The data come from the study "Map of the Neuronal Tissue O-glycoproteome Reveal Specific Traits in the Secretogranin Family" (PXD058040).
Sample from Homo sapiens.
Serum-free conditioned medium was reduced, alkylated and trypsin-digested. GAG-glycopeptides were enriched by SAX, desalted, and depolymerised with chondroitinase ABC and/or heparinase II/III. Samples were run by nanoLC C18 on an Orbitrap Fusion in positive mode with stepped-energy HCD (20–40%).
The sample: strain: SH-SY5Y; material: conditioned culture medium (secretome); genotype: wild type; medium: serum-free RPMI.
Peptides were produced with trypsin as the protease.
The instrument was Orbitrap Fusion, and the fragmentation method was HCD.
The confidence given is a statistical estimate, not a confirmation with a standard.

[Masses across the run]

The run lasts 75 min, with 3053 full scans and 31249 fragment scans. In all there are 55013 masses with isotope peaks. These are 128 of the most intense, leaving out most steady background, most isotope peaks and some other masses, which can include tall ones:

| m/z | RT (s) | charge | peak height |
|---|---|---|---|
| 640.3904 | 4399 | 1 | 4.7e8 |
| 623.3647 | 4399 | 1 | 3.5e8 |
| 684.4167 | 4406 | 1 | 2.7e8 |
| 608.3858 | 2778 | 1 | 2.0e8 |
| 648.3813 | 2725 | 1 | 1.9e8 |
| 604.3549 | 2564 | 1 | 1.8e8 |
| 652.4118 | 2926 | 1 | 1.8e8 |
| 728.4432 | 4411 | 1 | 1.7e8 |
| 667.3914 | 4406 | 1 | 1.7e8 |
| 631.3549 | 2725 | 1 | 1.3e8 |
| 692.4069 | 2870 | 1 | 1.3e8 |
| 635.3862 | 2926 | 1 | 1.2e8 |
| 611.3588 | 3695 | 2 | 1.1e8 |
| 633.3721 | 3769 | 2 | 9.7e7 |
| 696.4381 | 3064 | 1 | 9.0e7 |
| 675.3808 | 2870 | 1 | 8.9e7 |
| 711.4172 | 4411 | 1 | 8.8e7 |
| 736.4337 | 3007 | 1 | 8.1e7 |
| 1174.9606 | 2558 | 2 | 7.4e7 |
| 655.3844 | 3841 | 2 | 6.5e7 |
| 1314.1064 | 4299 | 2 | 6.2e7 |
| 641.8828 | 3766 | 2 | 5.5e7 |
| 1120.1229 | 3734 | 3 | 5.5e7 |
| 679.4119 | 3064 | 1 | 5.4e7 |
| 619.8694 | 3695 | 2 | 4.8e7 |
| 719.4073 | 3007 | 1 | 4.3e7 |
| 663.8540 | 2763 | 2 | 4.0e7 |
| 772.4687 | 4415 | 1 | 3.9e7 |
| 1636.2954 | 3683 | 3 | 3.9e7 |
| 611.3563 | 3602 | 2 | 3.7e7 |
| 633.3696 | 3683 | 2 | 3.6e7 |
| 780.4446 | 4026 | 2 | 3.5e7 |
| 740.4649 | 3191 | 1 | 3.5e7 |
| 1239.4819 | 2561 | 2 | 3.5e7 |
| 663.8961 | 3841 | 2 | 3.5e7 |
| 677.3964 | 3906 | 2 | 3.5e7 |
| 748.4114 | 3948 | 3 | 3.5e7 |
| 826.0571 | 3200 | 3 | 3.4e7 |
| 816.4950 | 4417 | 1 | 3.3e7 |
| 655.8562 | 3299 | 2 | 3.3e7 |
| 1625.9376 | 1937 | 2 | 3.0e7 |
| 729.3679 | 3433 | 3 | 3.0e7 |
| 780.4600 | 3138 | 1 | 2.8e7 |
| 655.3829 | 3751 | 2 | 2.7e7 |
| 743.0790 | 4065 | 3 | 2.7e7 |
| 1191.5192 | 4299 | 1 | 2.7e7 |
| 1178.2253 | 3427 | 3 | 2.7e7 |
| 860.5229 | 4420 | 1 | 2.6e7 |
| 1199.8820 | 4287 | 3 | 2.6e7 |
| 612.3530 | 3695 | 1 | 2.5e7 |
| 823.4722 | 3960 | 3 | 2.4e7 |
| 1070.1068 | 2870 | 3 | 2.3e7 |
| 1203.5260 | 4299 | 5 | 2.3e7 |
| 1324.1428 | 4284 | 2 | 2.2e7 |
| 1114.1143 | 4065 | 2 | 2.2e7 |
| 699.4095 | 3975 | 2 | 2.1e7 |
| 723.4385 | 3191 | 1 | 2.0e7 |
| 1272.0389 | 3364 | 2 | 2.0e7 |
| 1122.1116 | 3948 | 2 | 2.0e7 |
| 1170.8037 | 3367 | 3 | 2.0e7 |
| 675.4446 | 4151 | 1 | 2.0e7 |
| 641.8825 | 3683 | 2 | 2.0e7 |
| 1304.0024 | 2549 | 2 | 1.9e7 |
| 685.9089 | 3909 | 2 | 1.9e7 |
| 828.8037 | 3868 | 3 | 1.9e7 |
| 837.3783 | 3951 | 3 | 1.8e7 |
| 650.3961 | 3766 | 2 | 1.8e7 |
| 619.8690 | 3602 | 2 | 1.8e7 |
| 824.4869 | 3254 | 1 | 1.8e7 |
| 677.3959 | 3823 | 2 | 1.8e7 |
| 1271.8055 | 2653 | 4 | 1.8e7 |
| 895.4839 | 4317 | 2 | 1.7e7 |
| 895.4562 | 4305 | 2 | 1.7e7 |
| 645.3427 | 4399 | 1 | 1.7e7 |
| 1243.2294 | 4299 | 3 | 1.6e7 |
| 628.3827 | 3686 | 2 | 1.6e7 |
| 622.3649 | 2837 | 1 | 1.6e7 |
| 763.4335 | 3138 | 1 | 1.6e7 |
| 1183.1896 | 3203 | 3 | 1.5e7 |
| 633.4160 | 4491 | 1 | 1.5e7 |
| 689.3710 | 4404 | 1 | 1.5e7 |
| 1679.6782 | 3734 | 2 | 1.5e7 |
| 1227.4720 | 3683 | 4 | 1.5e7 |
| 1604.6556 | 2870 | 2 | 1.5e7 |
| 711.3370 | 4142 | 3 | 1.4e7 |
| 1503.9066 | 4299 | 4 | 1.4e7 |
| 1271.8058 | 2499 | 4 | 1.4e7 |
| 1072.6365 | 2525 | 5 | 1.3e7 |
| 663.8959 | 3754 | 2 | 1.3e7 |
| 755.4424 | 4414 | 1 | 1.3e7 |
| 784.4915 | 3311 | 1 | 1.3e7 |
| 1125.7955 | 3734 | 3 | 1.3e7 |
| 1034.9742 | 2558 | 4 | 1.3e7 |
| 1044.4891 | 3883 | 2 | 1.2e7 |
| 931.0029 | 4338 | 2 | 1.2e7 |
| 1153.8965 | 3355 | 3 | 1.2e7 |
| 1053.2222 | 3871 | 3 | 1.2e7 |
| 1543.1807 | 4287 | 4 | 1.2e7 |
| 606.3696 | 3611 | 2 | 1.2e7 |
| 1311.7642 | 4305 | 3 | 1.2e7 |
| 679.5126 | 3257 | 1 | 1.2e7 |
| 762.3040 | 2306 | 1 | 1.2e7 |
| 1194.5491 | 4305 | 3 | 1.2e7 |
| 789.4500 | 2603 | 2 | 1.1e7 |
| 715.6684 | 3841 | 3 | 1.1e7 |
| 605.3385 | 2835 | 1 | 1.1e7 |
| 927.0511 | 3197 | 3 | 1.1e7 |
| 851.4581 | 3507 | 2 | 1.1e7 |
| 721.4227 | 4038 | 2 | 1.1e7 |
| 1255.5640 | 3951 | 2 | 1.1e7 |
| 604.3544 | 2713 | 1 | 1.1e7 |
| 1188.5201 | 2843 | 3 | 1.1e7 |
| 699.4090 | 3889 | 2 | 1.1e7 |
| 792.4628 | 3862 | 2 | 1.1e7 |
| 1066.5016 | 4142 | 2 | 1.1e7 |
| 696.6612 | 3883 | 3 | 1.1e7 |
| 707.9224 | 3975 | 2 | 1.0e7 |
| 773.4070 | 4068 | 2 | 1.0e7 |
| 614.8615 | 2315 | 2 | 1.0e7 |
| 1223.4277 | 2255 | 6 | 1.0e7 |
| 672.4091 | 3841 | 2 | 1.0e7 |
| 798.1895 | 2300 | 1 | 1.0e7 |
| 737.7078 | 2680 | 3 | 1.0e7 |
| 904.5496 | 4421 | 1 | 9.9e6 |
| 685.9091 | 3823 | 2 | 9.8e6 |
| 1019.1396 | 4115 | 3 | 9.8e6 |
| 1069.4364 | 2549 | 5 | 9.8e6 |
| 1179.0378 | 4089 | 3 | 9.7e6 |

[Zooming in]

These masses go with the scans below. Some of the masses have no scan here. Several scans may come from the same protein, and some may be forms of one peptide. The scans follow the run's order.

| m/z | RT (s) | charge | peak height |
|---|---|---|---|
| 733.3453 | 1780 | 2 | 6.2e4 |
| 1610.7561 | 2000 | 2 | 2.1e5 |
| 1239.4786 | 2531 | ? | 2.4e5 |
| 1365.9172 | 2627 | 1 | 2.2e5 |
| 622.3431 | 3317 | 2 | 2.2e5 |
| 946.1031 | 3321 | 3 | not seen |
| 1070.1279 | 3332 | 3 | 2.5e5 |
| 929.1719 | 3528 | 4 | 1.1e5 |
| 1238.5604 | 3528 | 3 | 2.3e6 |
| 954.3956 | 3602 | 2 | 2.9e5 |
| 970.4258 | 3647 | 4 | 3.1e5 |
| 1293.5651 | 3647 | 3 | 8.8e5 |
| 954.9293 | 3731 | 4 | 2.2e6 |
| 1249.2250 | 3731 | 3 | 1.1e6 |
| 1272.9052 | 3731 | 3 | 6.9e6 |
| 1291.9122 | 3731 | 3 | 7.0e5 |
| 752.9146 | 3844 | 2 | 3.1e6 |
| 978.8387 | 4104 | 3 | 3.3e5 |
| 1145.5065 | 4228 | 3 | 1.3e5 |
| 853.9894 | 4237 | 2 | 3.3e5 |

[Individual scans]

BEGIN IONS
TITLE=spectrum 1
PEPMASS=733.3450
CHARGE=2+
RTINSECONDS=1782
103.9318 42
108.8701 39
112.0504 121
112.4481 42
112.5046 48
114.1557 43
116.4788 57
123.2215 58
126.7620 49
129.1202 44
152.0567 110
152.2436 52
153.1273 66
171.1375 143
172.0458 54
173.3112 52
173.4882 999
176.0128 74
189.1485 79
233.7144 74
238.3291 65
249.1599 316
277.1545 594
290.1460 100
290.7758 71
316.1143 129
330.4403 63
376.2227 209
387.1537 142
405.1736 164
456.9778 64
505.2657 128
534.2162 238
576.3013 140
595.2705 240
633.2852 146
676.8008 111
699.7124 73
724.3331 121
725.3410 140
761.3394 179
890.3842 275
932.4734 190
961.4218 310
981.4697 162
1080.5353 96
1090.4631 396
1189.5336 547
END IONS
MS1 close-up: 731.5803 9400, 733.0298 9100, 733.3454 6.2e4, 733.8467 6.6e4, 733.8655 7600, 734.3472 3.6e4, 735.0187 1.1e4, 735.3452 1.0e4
Matched peaks:
  249.16 a2
  277.15 b2
  290.15 y2
  376.22 b3
  405.17 y3
  505.27 b4
  534.22 y4
  576.30 b5
  595.27 y10^2
  633.29 y5
  676.80 y11^2
  724.33 precursor-18^2
  761.34 y6
  890.38 y7
  932.47 b8
  961.42 y8
  1090.46 y9
  1189.53 y10
Putative peptide: IYVEAEQVEDDR
Match confidence: 0.99
Other possibilities: none in contention
From: Puromycin-sensitive aminopeptidase (NPEPPS, P55786)

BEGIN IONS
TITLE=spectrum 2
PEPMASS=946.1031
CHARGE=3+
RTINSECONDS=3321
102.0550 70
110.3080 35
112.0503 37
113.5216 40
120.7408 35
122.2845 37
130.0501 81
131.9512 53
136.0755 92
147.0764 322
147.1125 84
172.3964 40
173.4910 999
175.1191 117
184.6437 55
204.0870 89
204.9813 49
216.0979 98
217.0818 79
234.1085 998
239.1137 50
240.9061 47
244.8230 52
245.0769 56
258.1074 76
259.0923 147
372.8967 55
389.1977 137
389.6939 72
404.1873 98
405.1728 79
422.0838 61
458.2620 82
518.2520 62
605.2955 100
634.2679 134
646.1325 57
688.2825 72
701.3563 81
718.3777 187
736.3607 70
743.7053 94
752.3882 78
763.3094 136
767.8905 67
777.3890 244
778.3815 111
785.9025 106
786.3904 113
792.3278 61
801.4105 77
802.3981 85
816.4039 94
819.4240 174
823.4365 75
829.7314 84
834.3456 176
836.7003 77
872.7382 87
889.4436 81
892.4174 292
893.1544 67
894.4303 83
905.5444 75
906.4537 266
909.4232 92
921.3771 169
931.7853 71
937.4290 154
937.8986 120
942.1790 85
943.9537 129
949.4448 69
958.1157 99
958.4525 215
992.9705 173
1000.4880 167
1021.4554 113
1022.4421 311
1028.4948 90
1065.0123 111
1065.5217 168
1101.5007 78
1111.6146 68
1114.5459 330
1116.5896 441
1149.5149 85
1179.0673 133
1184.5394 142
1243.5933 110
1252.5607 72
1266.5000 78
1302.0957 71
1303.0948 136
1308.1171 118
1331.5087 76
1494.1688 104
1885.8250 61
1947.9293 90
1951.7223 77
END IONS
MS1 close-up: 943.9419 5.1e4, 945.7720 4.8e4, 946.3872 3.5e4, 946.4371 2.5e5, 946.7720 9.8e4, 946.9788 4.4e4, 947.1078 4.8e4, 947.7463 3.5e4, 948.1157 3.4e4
Matched peaks:
  102.06 imm(E)
  130.05 y1-17
  136.08 imm(Y)
  147.08 y1
  216.10 y2-18
  217.08 y2-17
  234.11 y2
  605.30 b5
  634.27 y6
  701.36 b6-17
  718.38 b6
  763.31 y7
  801.41 b7-18
  802.40 b7-17
  819.42 b7
  834.35 y8
  906.45 b8
  921.38 y9
  1116.59 b10
  1266.50 y12
Putative peptide: VLDNYLTSPLPEEVDETSAEDEGVSQ
Match confidence: 0.99
Other possibilities: none in contention
From: Chloride intracellular channel protein 1 (CLIC1, O00299)

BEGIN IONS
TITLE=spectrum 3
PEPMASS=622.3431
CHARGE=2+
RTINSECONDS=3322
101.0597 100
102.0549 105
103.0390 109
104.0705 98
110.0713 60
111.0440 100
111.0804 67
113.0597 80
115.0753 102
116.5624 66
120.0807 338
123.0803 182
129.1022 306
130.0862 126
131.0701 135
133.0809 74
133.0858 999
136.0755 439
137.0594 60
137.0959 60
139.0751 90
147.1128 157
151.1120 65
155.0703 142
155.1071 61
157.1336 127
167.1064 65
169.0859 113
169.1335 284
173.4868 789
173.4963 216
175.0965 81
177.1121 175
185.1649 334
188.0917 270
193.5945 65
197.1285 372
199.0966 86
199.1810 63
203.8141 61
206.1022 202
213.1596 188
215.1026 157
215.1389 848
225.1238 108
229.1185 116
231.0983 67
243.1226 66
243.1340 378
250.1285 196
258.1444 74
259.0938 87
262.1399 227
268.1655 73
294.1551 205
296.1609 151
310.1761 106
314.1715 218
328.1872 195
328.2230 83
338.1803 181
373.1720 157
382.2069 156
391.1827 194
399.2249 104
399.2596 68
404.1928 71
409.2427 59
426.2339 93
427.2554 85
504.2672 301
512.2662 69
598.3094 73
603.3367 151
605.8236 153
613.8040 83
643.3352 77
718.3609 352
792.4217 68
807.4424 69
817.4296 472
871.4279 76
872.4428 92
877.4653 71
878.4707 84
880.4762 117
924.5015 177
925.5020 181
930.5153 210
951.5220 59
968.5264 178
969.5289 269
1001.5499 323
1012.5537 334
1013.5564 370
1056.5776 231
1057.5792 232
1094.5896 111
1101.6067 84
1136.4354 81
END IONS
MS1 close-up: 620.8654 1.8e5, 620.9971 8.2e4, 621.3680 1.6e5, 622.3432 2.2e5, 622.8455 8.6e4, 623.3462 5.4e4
Matched peaks:
  102.05 a1
  129.10 y1-18
  130.09 y1-17
  147.11 y1
  215.14 a2
  225.12 b2-18
  243.13 b2
  262.14 y2
  296.16 b3-18
  314.17 b3
  328.19 internal LVD
  373.17 y3-18
  391.18 y3
  399.22 internal ALVD
  399.26 a4
  409.24 b4-18
  427.26 b4
  504.27 y4
  603.34 y5
  718.36 y6
  817.43 y7
  930.52 y8
  1001.55 y9
Putative peptide: ELALVDVLEDK
Match confidence: 0.99
Other possibilities: none in contention
From: L-lactate dehydrogenase B chain (LDHB, P07195) (or a close relative)

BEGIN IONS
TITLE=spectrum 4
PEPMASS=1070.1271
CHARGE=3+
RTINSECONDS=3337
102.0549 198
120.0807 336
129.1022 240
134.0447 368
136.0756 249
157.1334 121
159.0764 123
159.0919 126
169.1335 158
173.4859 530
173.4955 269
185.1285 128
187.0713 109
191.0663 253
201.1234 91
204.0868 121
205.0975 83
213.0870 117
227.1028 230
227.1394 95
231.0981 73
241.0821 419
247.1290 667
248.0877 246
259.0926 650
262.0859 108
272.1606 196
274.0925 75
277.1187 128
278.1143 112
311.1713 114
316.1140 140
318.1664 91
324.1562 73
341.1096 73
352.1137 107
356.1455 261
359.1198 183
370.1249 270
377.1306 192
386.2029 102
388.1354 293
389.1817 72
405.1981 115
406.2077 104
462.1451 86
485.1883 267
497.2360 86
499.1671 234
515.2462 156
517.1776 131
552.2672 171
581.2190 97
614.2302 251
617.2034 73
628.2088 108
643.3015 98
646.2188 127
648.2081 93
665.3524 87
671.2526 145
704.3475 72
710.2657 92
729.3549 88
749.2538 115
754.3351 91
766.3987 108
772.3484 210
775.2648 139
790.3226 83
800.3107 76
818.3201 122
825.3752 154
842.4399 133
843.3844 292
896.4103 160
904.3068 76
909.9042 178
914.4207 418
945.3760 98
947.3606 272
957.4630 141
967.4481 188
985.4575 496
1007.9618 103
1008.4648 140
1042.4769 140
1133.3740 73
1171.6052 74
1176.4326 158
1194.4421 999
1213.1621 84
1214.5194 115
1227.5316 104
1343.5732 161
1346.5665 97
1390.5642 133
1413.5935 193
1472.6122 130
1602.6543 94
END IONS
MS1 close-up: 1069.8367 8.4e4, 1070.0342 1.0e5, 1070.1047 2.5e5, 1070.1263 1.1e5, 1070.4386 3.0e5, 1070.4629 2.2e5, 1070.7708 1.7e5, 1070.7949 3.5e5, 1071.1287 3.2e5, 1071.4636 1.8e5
Matched peaks:
  102.05 imm(E)
  120.08 imm(F)
  134.04 y1
  136.08 imm(Y)
  159.09 imm(W)
  191.07 y2
  248.09 y3
  278.11 b2
  316.11 internal EEG
  324.16 internal PPE
  356.15 internal PEE
  359.12 y4-18
  370.12 internal EEE-18
  377.13 y4
  388.14 internal EEE
  389.18 b3-17
  406.21 b3
  462.15 internal C(cam)WD
  485.19 internal PEEE
  517.18 internal EEEE
  552.27 internal PPEID
  581.22 y6
  614.23 internal PEEEE
  665.35 internal PPEIDI
  671.25 internal PEEEEG
  710.27 y7
  729.35 b6
  842.44 b7
  843.38 b14-18^2
  909.90 b15^2
  957.46 b8
  1007.96 b17^2
  1008.46 b17^2 M+1
  1171.61 b10
  1176.43 y11-18
  1194.44 y11
  1390.56 y13
Putative peptide: YNKPPEIDITC(cam)WDADPVPEEEEGFEGGD
Match confidence: 0.99
Other possibilities: none in contention
From: Drebrin (DBN1, Q16643)

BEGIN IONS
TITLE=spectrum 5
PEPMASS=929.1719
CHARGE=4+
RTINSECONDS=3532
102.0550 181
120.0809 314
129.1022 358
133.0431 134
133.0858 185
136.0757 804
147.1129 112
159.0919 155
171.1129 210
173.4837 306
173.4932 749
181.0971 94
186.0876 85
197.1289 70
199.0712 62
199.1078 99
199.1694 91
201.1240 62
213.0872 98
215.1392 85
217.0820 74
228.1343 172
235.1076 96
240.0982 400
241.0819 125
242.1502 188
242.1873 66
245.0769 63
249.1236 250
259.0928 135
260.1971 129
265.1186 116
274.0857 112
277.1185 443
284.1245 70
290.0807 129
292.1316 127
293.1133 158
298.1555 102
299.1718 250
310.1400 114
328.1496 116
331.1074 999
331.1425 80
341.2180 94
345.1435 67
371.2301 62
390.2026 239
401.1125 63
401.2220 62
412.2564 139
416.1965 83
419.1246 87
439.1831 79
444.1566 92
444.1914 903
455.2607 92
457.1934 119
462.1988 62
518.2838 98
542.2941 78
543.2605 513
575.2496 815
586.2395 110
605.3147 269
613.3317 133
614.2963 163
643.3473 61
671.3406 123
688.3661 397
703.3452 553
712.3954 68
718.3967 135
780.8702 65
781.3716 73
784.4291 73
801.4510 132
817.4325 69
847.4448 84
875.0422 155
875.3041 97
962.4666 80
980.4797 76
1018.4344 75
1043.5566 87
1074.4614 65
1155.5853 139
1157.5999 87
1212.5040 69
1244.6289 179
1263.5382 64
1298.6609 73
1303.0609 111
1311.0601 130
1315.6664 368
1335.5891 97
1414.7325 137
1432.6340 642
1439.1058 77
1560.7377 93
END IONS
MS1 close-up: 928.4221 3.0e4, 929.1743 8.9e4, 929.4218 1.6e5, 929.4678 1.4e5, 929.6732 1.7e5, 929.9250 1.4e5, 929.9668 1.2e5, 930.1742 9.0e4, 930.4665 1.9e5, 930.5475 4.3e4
Matched peaks:
  102.06 imm(E)
  120.08 imm(F)
  129.10 y1-18
  133.04 imm(C(cam))
  136.08 imm(Y)
  147.11 y1
  159.09 imm(W)
  242.19 y2-18
  249.12 a2
  260.20 y2
  277.12 b2
  299.17 internal INA
  310.14 internal EPT-18
  328.15 internal EPT
  341.22 internal IIN
  371.23 y3-18
  390.20 b3
  401.11 internal EEC(cam)-18
  412.26 internal IINA
  419.12 internal EEC(cam)
  457.19 internal EPTE
  518.28 y4
  586.24 internal PTEEE
  605.31 y5
  671.34 b6-17
  688.37 b6
  718.40 y6
  780.87 y13^2
  781.37 y13^2 M+1
  784.43 b7-17
  801.45 b7
  847.44 y7
  962.47 y8
  1018.43 y16^2
  1074.46 y17-17^2
  1311.06 y21^2
  1335.59 y11
  1432.63 y12
  1560.74 y13
Putative peptide: FEIINAIYEPTEEEC(cam)EWKPDEEDEISEELK
Match confidence: 0.99
Other possibilities: none in contention
From: Nucleosome assembly protein 1-like 1 (NAP1L1, P55209)

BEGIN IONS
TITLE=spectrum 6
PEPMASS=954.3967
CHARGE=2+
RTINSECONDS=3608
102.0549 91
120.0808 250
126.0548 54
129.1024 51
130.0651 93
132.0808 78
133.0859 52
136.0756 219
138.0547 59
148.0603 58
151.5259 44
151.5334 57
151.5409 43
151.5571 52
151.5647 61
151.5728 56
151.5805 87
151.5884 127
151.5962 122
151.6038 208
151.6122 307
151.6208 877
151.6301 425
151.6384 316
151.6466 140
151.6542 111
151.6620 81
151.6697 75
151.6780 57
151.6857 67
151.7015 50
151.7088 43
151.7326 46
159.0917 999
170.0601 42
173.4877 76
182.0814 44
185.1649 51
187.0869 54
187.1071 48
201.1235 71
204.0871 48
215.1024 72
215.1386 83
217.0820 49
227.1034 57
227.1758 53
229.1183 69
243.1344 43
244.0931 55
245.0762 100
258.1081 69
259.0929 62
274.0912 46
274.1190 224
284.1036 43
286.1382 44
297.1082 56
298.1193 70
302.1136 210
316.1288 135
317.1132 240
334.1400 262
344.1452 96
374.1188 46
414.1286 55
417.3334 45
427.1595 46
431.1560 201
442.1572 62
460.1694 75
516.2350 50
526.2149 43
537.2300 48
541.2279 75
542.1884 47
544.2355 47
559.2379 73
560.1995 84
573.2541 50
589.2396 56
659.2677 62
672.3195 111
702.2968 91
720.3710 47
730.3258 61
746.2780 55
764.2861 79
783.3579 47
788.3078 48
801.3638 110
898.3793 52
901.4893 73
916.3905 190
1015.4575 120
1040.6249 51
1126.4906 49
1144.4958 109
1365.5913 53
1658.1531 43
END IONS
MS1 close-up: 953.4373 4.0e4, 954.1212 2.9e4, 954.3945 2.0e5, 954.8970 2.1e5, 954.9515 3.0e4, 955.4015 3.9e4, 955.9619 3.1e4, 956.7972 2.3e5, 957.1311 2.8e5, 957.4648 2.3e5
Matched peaks:
  102.05 imm(E)
  148.06 y1
  159.09 imm(W)
  187.11 a2
  215.10 b2
  286.14 b3
  316.13 y2-18
  334.14 y2
  344.15 internal EDV
  431.16 y3-18
  541.23 b6-18
  559.24 b6
  560.20 y4-18
  672.32 b7
  746.28 y5-18
  764.29 y5
  783.36 b8-18
  801.36 b8
  898.38 b9-18
  916.39 b9
  1015.46 b10
  1126.49 b11-18
  1144.50 b11
Putative peptide: VDASGELEDVEWEDWE
Match confidence: 0.99
Other possibilities: none in contention
From: BSD domain-containing protein 1 (BSDC1, Q9NW68)

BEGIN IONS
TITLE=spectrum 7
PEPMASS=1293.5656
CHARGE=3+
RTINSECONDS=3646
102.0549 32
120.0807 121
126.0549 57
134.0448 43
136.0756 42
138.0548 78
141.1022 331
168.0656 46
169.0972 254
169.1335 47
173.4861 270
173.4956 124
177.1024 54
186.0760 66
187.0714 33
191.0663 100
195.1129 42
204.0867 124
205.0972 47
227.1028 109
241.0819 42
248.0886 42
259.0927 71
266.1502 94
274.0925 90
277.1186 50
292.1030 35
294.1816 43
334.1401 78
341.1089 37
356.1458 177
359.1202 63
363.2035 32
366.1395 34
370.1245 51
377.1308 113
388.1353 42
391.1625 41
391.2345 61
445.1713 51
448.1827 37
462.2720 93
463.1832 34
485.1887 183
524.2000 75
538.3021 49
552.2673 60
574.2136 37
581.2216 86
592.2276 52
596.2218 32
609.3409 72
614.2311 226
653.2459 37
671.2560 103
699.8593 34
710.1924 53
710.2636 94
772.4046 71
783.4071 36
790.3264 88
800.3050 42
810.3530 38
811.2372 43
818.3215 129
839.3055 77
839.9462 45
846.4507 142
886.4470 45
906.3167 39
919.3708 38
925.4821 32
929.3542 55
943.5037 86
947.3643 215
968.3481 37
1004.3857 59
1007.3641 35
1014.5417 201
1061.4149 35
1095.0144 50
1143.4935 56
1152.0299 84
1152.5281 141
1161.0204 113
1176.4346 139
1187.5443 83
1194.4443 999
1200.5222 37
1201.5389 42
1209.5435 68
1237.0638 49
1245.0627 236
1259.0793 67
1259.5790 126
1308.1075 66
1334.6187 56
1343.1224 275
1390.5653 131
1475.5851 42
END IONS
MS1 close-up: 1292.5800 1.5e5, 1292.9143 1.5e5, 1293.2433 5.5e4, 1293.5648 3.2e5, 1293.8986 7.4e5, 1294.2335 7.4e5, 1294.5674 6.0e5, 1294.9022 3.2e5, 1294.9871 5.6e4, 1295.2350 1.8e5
Relative to scan 4, the neutral mass is about 670.32 Da heavier. Shared peaks include that scan's y1, y2, y3, y4, y6, y7, y11 and y13. Moved by the same mass, divided by the ion's charge: that scan's b15^2 to 1245.06 (b21^2 here), b17^2 to 1343.12 (b23^2 here).
Matched peaks:
  102.05 imm(E)
  120.08 imm(F)
  134.04 y1
  136.08 imm(Y)
  141.10 a2
  169.10 b2
  177.10 internal GF-28
  187.07 internal DA
  191.07 y2
  195.11 internal PP
  205.10 internal GF
  227.10 internal PE
  241.08 internal EE-18
  248.09 y3
  259.09 internal EE
  266.15 b3
  277.12 internal FE
  294.18 internal PPV
  334.14 internal EGF
  356.15 internal PEE
  359.12 y4-18
  363.20 b4
  370.12 internal EEE-18
  377.13 y4
  388.14 internal EEE
  391.16 internal GFEG
  391.23 internal PPPV
  462.27 b5
  463.18 internal EEGF
  485.19 internal PEEE
  524.20 y5
  538.30 internal PPPVF
  552.27 internal PPEID
  581.22 y6
  609.34 b6
  614.23 internal PEEEE
  671.26 internal PEEEEG
  710.26 y7
  772.40 b7
  783.41 b14^2
  839.31 y8
  839.95 b15^2
  886.45 b8
  968.35 y9
  1014.54 b9
  1152.03 b19^2
  1152.53 b19^2 M+1
  1176.43 y11-18
  1187.54 b20^2
  1194.44 y11
  1245.06 b21^2
  1334.62 b23-17^2
  1343.12 b23^2
  1390.57 y13
Putative peptide: APPPVFYNKPPEIDITC(cys)WDADPVPEEEEGFEGGD
Match confidence: 0.85
Other possibilities: another sequence or form (0.15)
From: Drebrin (DBN1, Q16643)

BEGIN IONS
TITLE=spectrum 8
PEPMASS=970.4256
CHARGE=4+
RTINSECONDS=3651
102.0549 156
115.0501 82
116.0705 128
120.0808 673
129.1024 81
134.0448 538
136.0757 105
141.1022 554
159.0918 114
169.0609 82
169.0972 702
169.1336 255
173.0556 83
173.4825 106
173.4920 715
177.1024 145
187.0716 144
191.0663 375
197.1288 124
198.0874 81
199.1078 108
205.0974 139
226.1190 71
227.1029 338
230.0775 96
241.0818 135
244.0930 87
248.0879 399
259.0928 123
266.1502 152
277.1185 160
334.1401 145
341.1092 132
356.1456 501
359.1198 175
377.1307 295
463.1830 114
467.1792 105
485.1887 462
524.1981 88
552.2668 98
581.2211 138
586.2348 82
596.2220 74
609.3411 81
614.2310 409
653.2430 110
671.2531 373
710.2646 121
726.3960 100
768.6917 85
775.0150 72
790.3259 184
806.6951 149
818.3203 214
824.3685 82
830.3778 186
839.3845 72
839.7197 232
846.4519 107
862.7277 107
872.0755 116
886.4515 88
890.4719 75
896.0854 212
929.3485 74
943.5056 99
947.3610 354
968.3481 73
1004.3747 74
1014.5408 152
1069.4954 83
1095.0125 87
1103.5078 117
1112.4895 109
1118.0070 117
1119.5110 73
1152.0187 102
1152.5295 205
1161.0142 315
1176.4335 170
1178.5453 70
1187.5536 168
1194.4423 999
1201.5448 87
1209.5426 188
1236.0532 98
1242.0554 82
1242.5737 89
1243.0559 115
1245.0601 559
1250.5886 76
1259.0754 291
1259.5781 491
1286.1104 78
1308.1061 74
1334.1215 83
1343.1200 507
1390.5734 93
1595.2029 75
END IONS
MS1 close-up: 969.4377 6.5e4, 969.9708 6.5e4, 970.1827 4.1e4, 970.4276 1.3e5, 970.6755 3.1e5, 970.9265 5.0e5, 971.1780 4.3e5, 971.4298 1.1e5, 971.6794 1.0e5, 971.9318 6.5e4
The same neutral mass as scan 7, in a different charge state and at about the same time. Shared peaks include scan 7's y3, y4, y5, y6, y7, y9, y11 and y13.
Matched peaks:
  102.05 imm(E)
  115.05 internal GG
  120.08 imm(F)
  134.04 y1
  136.08 imm(Y)
  141.10 a2
  159.09 imm(W)
  169.10 b2
  169.13 internal PV-28
  173.06 y2-18
  177.10 internal GF-28
  187.07 internal DA
  191.07 y2
  197.13 internal PV
  199.11 internal PE-28
  205.10 internal GF
  227.10 internal PE
  230.08 y3-18
  241.08 internal EE-18
  244.09 internal EGG
  248.09 y3
  259.09 internal EE
  266.15 b3
  277.12 internal FE
  334.14 internal EGF
  356.15 internal PEE
  359.12 y4-18
  377.13 y4
  463.18 internal EEGF
  485.19 internal PEEE
  524.20 y5
  552.27 internal PPEID
  581.22 y6
  609.34 b6
  614.23 internal PEEEE
  671.25 internal PEEEEG
  710.26 y7
  886.45 b8
  890.47 b16^2
  968.35 y9
  1014.54 b9
  1152.02 b19^2
  1152.53 b19^2 M+1
  1176.43 y11-18
  1178.55 b20-18^2
  1187.55 b20^2
  1194.44 y11
  1236.05 b21-18^2
  1245.06 b21^2
  1334.12 b23-18^2
  1343.12 b23^2
  1390.57 y13
Putative peptide: APPPVFYNKPPEIDITC(cys)WDADPVPEEEEGFEGGD
Match confidence: 0.80
Other possibilities: another sequence or form (0.20)
From: Drebrin (DBN1, Q16643), if the peptide is right

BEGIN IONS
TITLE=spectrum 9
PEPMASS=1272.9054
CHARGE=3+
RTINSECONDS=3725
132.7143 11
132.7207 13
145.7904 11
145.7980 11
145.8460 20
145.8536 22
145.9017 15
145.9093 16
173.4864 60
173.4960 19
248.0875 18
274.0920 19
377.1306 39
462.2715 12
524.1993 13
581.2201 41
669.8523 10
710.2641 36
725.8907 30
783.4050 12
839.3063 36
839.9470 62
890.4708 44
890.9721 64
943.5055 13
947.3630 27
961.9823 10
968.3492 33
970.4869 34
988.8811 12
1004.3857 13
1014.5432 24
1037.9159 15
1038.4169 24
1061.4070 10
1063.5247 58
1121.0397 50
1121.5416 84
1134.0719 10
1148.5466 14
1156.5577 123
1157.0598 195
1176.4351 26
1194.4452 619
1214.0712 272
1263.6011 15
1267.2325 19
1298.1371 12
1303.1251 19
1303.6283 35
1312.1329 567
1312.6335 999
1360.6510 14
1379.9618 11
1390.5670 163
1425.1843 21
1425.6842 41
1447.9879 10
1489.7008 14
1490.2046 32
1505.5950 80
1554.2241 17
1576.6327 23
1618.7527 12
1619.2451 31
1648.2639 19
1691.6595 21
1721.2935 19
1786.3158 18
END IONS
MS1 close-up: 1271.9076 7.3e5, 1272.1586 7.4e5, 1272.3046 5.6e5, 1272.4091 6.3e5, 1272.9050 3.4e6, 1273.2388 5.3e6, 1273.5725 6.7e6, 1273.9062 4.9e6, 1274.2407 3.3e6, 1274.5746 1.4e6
Compared with scan 7, the neutral mass is about 61.98 Da lighter. Recurring here: that scan's y4, y5, y6, y7, y8, y9, y11 and y13. Moved by the same mass, divided by the ion's charge: scan 7's b19^2 to 1121.04, b20^2 to 1156.56, b21^2 to 1214.07, b23^2 to 1312.13.
Matched peaks:
  248.09 y3
  377.13 y4
  462.27 b5
  524.20 y5
  581.22 y6
  710.26 y7
  725.89 b13^2
  783.41 b14^2
  839.31 y8
  839.95 b15^2
  890.47 b16^2
  890.97 b16^2 M+1
  968.35 y9
  970.49 b17^2
  1014.54 b9
  1063.52 b18^2
  1121.04 b19^2
  1121.54 b19^2 M+1
  1156.56 b20^2
  1157.06 b20^2 M+1
  1176.44 y11-18
  1194.45 y11
  1214.07 b21^2
  1267.23 precursor-17^3
  1303.13 b23-18^2
  1303.63 b23-17^2
  1312.13 b23^2
  1312.63 b23^2 M+1
  1360.65 b24^2
  1390.57 y13
  1425.18 b25^2
  1425.68 b25^2 M+1
  1489.70 b26^2
  1490.20 b26^2 M+1
  1505.60 y14
  1554.22 b27^2
  1576.63 y15
  1618.75 b28^2
  1619.25 b28^2 M+1
  1691.66 y16
Putative peptide: APPPVFYNKPPEIDITC(cam)WDADPVPEEEEGFEGGD
Match confidence: 0.99
Other possibilities: none in contention
From: Drebrin (DBN1, Q16643)

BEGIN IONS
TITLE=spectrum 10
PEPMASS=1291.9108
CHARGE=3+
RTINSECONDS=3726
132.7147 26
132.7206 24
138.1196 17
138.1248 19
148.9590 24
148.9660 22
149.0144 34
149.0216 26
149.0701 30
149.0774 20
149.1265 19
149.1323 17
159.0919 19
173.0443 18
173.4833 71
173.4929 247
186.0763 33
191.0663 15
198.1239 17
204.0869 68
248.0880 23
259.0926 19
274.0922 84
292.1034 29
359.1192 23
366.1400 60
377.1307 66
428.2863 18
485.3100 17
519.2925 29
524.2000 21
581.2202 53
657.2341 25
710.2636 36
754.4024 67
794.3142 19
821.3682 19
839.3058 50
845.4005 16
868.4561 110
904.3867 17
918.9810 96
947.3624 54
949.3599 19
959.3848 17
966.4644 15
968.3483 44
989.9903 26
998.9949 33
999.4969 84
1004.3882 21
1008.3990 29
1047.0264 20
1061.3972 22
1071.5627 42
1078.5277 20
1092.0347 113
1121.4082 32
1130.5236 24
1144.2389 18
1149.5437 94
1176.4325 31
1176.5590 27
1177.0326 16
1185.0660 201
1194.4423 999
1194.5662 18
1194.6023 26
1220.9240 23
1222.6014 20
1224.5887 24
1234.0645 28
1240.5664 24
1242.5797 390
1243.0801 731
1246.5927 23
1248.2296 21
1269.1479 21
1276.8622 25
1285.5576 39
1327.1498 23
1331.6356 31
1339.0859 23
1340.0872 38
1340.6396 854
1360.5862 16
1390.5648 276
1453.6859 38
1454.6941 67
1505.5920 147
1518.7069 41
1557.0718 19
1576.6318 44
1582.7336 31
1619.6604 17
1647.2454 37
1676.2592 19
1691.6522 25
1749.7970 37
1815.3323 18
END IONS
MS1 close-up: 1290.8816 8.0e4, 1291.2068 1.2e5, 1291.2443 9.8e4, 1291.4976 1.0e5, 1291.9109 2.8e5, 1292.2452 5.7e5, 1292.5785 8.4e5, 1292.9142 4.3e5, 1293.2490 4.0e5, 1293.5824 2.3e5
Matched peaks: no assignments
Putative peptide: no peptide assigned

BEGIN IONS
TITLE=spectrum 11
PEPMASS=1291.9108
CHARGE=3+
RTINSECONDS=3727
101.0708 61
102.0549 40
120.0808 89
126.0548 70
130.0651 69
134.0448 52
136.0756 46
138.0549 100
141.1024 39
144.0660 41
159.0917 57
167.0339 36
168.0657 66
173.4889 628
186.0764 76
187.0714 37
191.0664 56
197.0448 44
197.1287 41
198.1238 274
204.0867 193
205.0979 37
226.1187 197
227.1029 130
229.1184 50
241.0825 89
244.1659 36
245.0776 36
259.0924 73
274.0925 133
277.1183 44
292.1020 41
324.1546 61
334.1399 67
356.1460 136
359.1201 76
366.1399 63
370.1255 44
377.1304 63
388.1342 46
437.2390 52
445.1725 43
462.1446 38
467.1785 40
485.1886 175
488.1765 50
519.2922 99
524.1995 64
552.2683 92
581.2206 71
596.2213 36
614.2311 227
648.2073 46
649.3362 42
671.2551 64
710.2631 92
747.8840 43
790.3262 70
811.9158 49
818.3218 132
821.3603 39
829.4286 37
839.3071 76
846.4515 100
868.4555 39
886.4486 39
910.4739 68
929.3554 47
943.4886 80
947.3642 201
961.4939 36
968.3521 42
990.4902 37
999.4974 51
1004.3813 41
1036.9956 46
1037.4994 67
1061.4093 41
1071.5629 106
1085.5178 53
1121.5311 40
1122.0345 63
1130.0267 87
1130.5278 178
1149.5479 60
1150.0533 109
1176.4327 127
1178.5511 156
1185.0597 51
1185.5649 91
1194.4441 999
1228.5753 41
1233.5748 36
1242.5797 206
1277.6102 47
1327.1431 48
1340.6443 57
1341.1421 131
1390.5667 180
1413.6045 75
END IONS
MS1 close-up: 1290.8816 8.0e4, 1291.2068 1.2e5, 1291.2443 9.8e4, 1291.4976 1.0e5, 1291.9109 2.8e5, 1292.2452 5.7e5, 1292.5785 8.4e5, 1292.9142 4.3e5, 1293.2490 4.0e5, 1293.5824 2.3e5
Matched peaks: no assignments
Putative peptide: none found

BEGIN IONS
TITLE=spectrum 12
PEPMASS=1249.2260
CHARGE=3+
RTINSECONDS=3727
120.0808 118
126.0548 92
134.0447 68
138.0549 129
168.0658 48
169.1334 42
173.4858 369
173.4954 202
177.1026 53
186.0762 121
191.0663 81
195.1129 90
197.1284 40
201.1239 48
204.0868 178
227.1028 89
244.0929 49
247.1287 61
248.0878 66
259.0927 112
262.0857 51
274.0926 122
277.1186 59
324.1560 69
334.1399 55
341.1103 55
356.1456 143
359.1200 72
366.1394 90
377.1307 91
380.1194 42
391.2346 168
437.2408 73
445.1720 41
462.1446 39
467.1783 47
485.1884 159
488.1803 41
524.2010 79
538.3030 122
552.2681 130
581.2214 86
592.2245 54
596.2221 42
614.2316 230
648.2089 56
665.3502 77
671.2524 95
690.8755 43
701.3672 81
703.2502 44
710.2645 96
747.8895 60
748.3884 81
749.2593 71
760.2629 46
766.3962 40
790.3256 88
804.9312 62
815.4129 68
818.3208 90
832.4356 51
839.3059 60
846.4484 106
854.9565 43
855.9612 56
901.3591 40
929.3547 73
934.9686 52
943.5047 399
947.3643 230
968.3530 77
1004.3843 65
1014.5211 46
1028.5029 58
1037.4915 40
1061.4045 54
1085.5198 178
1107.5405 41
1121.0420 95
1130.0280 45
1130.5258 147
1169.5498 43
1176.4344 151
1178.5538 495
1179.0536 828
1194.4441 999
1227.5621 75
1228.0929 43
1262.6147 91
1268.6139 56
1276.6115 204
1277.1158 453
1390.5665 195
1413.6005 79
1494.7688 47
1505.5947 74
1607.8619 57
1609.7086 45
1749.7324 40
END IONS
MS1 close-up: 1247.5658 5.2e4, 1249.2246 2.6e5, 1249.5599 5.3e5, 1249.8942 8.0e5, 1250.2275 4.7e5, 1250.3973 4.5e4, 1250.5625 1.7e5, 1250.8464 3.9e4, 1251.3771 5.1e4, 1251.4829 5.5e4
Relative to scan 9, this peptide measures about 71.04 Da lighter. The two peak together, so the shorter may have broken off the longer in the ion source. Recurring here: scan 9's y5, y6, y7, y8, y9, y11, y13 and y14. Shifted by that mass, divided by the ion's charge: that scan's b5 to 391.23 (b4 here), b9 to 943.50 (b8 here), b14^2 to 747.89 (b13^2 here), b16^2 to 854.96 (b15^2 here), b17^2 to 934.97 (b16^2 here).
Matched peaks:
  120.08 imm(F)
  134.04 y1
  169.13 internal PV-28
  177.10 b2-18
  191.07 y2
  195.11 b2
  197.13 internal PV
  227.10 internal PE
  244.09 internal EGG
  248.09 y3
  259.09 internal EE
  262.09 internal TC(cam)
  277.12 internal FE
  324.16 internal PPE
  334.14 internal EGF
  356.15 internal PEE
  359.12 y4-18
  377.13 y4
  391.23 b4
  437.24 internal PPEI
  462.14 internal C(cam)WD
  485.19 internal PEEE
  488.18 internal WDAD
  524.20 y5
  538.30 b5
  552.27 internal PPEID
  581.22 y6
  614.23 internal PEEEE
  665.35 internal PPEIDI
  671.25 internal PEEEEG
  701.37 b6
  710.26 y7
  747.89 b13^2
  748.39 b13^2 M+1
  815.41 b7
  839.31 y8
  846.45 b15-17^2
  854.96 b15^2
  934.97 b16^2
  943.50 b8
  968.35 y9
  1085.52 b18^2
  1121.04 b19^2
  1169.55 b20-18^2
  1176.43 y11-18
  1178.55 b20^2
  1179.05 b20^2 M+1
  1194.44 y11
  1276.61 b22^2
  1277.12 b22^2 M+1
  1390.57 y13
  1494.77 b13
  1505.59 y14
  1607.86 b14
Putative peptide: PPPVFYNKPPEIDITC(cam)WDADPVPEEEEGFEGGD
Match confidence: 0.99
Other possibilities: none in contention
From: Drebrin (DBN1, Q16643)

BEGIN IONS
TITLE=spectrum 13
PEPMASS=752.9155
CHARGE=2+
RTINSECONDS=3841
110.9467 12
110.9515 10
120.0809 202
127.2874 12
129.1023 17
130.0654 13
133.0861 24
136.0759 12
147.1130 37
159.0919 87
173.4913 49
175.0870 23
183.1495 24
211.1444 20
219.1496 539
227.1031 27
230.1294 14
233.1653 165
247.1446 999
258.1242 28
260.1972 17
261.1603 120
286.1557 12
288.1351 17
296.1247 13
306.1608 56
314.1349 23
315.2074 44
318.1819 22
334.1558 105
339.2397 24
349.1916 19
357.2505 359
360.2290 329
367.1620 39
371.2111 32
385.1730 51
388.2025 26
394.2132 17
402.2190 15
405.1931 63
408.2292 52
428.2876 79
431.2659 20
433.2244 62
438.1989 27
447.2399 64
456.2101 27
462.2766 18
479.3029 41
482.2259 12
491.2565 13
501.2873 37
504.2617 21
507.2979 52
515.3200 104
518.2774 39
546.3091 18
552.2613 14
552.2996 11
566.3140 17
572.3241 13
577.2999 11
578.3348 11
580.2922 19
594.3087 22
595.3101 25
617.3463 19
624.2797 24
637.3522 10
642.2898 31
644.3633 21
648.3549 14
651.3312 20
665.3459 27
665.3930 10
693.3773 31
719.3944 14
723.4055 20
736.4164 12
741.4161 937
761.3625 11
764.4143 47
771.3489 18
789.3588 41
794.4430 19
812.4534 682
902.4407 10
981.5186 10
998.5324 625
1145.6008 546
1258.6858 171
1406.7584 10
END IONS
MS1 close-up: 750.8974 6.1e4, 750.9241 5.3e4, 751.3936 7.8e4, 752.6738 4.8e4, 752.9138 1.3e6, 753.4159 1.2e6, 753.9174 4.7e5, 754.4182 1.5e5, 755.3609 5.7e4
Matched peaks:
  120.08 imm(F)
  129.10 y1-18
  147.11 y1
  159.09 imm(W)
  183.15 internal PL-28
  211.14 internal PL
  219.15 a2
  227.10 internal PE
  230.13 internal WA-28
  233.17 internal FI-28
  247.14 b2
  258.12 internal WA
  260.20 y2
  261.16 internal FI
  296.12 internal PES-18
  306.16 internal FW-28
  314.13 internal PES
  334.16 internal FW
  339.24 y3-18
  357.25 y3
  360.23 b3
  371.21 y7^2
  385.17 internal APES
  405.19 internal FWA
  408.23 internal FIF
  428.29 y4
  447.24 internal IFW
  479.30 a4
  482.23 internal PESAP
  491.26 y9-17^2
  507.30 b4
  515.32 y5
  518.28 internal IFWA
  594.31 internal FIFW
  595.31 internal PESAPL
  644.36 y6
  693.38 b5
  723.41 y7-18
  736.42 a6
  741.42 y7
  764.41 b6
  794.44 y8-18
  812.45 y8
  998.53 y9
  1145.60 y10
  1258.69 y11
Putative peptide: VFIFWAPESAPLK
Match confidence: 0.99
Other possibilities: none in contention
From: Cofilin-1 (CFL1, P23528) (or a close relative)

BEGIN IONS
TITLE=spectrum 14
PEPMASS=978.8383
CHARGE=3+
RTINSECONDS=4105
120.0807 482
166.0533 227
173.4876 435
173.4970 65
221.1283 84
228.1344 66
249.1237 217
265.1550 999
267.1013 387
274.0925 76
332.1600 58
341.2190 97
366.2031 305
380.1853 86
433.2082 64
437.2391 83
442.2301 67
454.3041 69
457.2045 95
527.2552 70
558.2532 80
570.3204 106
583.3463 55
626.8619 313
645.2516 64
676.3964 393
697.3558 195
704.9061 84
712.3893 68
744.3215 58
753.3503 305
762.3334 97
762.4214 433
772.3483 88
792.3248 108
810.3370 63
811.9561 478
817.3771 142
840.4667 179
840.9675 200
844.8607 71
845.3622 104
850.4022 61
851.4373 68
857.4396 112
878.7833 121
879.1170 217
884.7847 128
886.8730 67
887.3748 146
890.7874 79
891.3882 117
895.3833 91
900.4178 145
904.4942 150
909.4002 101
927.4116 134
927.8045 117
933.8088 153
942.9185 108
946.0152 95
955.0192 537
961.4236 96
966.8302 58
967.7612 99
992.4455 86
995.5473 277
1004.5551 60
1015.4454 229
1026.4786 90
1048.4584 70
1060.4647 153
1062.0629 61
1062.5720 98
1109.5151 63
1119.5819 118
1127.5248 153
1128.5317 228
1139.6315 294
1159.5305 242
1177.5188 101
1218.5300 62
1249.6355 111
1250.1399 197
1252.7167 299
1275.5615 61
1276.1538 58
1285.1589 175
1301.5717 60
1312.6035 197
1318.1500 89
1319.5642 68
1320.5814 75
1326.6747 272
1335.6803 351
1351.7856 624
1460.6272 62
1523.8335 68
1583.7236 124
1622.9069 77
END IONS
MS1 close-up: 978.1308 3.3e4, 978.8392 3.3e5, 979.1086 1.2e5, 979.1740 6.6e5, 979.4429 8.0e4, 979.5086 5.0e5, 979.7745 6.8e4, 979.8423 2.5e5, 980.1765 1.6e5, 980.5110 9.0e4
Matched peaks:
  120.08 imm(F)
  221.13 internal TF-28
  228.13 b2
  249.12 internal TF
  265.16 y2
  332.16 internal PYA
  341.22 b3
  366.20 y3
  433.21 internal PYAT
  437.24 y4
  454.30 b4
  570.32 b10^2
  583.35 b5
  626.86 b11^2
  676.40 b12^2
  697.36 y6
  704.91 b13^2
  712.39 b6
  762.42 b14^2
  811.96 b15^2
  840.47 b16^2
  840.97 b16^2 M+1
  904.49 b17^2
  909.40 y8-18
  927.41 y8
  946.02 b18-18^2
  955.02 b18^2
  995.55 b19-18^2
  1004.56 b19^2
  1026.48 y9
  1062.06 b20^2
  1062.57 b20^2 M+1
  1109.52 y10-18
  1119.58 b21^2
  1127.52 y10
  1139.63 b10
  1249.64 b23^2
  1250.14 b23^2 M+1
  1252.72 b11
  1276.15 b24-18^2
  1285.16 b24^2
  1312.60 y12
  1326.67 b25-18^2
  1335.68 b25^2
  1351.79 b12
  1523.83 b14
  1583.72 y15
  1622.91 b15
Putative peptide: NIILEEGKEILVGDVGQTVDDPYATFV
Match confidence: 0.99
Other possibilities: none in contention
From: Cofilin-1 (CFL1, P23528)

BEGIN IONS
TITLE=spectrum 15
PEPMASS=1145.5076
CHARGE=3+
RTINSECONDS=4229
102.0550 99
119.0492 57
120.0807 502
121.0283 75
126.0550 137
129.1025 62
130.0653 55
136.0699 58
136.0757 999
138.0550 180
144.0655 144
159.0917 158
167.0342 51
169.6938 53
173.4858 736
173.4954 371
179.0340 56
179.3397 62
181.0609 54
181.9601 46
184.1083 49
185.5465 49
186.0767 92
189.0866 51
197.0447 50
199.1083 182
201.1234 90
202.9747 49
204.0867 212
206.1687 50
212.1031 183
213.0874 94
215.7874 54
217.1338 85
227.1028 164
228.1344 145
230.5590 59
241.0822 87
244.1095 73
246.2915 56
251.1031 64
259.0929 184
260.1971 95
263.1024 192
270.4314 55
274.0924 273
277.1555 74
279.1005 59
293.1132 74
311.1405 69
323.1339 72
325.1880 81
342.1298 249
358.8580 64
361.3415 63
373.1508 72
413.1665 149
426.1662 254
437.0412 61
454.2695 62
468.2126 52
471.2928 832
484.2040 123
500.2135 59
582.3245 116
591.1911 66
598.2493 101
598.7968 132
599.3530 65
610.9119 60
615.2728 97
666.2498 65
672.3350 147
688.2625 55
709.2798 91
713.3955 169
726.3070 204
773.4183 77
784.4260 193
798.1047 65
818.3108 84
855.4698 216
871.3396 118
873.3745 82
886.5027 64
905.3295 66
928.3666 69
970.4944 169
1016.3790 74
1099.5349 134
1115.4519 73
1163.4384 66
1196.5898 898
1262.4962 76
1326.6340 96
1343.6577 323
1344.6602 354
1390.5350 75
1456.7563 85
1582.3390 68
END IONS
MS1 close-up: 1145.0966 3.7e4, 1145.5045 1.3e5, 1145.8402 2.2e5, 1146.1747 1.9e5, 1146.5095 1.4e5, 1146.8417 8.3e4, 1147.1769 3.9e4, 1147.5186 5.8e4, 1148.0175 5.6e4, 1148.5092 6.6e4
Matched peaks:
  102.06 imm(E)
  120.08 imm(F)
  129.10 y1-18
  136.08 imm(Y)
  159.09 imm(W)
  184.11 internal PN-28
  199.11 internal PE-28
  212.10 internal PN
  227.10 internal PE
  228.13 b2
  241.08 internal EE-18
  244.11 internal GW
  259.09 internal EE
  260.20 y2
  263.10 internal FD
  277.16 internal YI
  293.11 internal EY
  311.14 internal YF
  325.19 internal PNL
  342.13 internal PED
  373.15 internal GWE
  413.17 internal PEDA
  426.17 internal YFD
  454.27 y4-17
  471.29 y4
  484.20 internal PEDAA
  582.32 y5-17
  598.25 b6-18
  598.80 y11^2
  599.35 y5
  672.34 y12^2
  713.40 y6
  784.43 y7
  818.31 b8
  855.47 y8
  871.34 b9-18
  928.37 b10-18
  970.49 y9
  1099.53 y10
  1196.59 y11
  1326.63 y12-17
  1343.66 y12
  1344.66 y12 M+1
  1390.54 b13
  1456.76 y13
Putative peptide: VQTDDGSDAGWEEYFDYIFPEDAANQPNLK
Match confidence: 0.90
Other possibilities: none in contention
From: Crooked neck-like protein 1 (CRNKL1, Q9BZJ0)

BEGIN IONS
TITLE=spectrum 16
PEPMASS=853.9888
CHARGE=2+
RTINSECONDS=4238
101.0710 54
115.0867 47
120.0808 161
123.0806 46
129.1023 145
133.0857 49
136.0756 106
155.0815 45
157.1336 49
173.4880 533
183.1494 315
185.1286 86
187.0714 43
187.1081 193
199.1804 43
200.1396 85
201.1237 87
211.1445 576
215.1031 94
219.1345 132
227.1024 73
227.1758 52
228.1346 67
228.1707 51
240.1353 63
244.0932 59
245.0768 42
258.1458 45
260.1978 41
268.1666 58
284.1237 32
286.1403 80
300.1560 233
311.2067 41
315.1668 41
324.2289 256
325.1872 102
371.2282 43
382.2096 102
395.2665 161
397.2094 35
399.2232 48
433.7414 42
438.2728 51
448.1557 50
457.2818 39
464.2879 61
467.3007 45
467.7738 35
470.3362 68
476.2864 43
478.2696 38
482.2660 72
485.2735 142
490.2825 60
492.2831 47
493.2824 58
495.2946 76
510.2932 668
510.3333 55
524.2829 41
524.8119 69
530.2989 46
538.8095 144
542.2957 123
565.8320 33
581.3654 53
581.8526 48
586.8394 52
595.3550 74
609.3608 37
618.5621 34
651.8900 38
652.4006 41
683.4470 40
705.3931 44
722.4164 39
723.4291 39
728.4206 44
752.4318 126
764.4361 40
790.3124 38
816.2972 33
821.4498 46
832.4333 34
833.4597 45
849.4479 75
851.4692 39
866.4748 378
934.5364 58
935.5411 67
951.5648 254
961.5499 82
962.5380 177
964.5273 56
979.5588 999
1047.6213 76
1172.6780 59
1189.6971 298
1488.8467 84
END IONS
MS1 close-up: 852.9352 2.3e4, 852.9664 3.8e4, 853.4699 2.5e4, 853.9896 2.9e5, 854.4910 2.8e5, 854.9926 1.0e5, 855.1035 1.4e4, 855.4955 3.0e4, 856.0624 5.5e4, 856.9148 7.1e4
Matched peaks:
  201.12 y2-18
  219.13 y2
  228.13 internal GGL
  240.14 b2-18
  244.09 internal EGG
  258.15 b2
  268.17 internal LGP
  286.14 internal ADV
  300.16 internal LAD
  315.17 b3
  324.23 internal IPL
  325.19 internal PLN
  382.21 internal GPLN
  395.27 internal PLLA
  399.22 internal LADV
  433.74 b9^2
  438.27 internal PLNI
  485.27 b5
  490.28 b10^2
  510.29 internal PLLAD
  524.28 b6-18
  530.30 b11-17^2
  538.81 b11^2
  542.30 b6
  586.84 b12-17^2
  595.36 b12^2
  609.36 internal PLLADV
  651.89 b13^2
  728.42 y7
  752.43 b8
  849.45 b9-17
  866.47 b9
  951.56 a10
  961.55 b10-18
  962.54 b10-17
  979.56 b10
  1172.68 b12-17
  1189.70 b12
  1488.85 b15
Putative peptide: KEGGLGPLNIPLLADVT
Match confidence: 0.99
Other possibilities: none in contention
From: Peroxiredoxin-2 (PRDX2, P32119)

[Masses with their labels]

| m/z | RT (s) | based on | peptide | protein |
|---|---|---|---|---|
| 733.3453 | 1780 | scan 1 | IYVEAEQVEDDR | NPEPPS |
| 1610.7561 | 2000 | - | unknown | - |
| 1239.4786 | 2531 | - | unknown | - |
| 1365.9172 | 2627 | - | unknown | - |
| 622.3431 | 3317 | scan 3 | ELALVDVLEDK | LDHB (or a close relative) |
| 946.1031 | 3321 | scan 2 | VLDNYLTSPLPEEVDETSAEDEGVSQ | CLIC1 |
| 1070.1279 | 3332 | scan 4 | YNKPPEIDITC(cam)WDADPVPEEEEGFEGGD | DBN1 |
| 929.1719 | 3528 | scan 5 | FEIINAIYEPTEEEC(cam)EWKPDEEDEISEELK | NAP1L1 |
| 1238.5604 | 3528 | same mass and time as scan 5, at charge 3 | FEIINAIYEPTEEEC(cam)EWKPDEEDEISEELK | NAP1L1 |
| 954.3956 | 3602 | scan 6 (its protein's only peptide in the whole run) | VDASGELEDVEWEDWE | BSDC1 (rests on one peptide) |
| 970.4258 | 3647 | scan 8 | APPPVFYNKPPEIDITC(cys)WDADPVPEEEEGFEGGD (uncertain) | DBN1, if the peptide is right |
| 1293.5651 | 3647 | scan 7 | APPPVFYNKPPEIDITC(cys)WDADPVPEEEEGFEGGD | DBN1 |
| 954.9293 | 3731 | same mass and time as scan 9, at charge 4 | APPPVFYNKPPEIDITC(cam)WDADPVPEEEEGFEGGD | DBN1 |
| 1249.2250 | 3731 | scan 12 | PPPVFYNKPPEIDITC(cam)WDADPVPEEEEGFEGGD | DBN1 |
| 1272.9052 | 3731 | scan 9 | APPPVFYNKPPEIDITC(cam)WDADPVPEEEEGFEGGD | DBN1 |
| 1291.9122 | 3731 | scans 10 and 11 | unknown | - |
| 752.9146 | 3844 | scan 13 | VFIFWAPESAPLK | CFL1 (or a close relative) |
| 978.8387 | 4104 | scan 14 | NIILEEGKEILVGDVGQTVDDPYATFV | CFL1 |
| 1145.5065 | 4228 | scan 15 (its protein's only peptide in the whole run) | VQTDDGSDAGWEEYFDYIFPEDAANQPNLK | CRNKL1 (rests on one peptide) |
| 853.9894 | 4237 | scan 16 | KEGGLGPLNIPLLADVT | PRDX2 |

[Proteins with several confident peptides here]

- Scans 4, 7, 9 and 12: 3 peptides of Drebrin (DBN1, Q16643). These scans cover residues 616-649 of its 649 residues. Scan 8 may belong here too.
- Scans 13 and 14: 2 peptides of Cofilin-1 (CFL1, P23528). These scans cover residues 46-72 and 100-112 of its 166 residues. 1 of the peptides could also come from a close relative.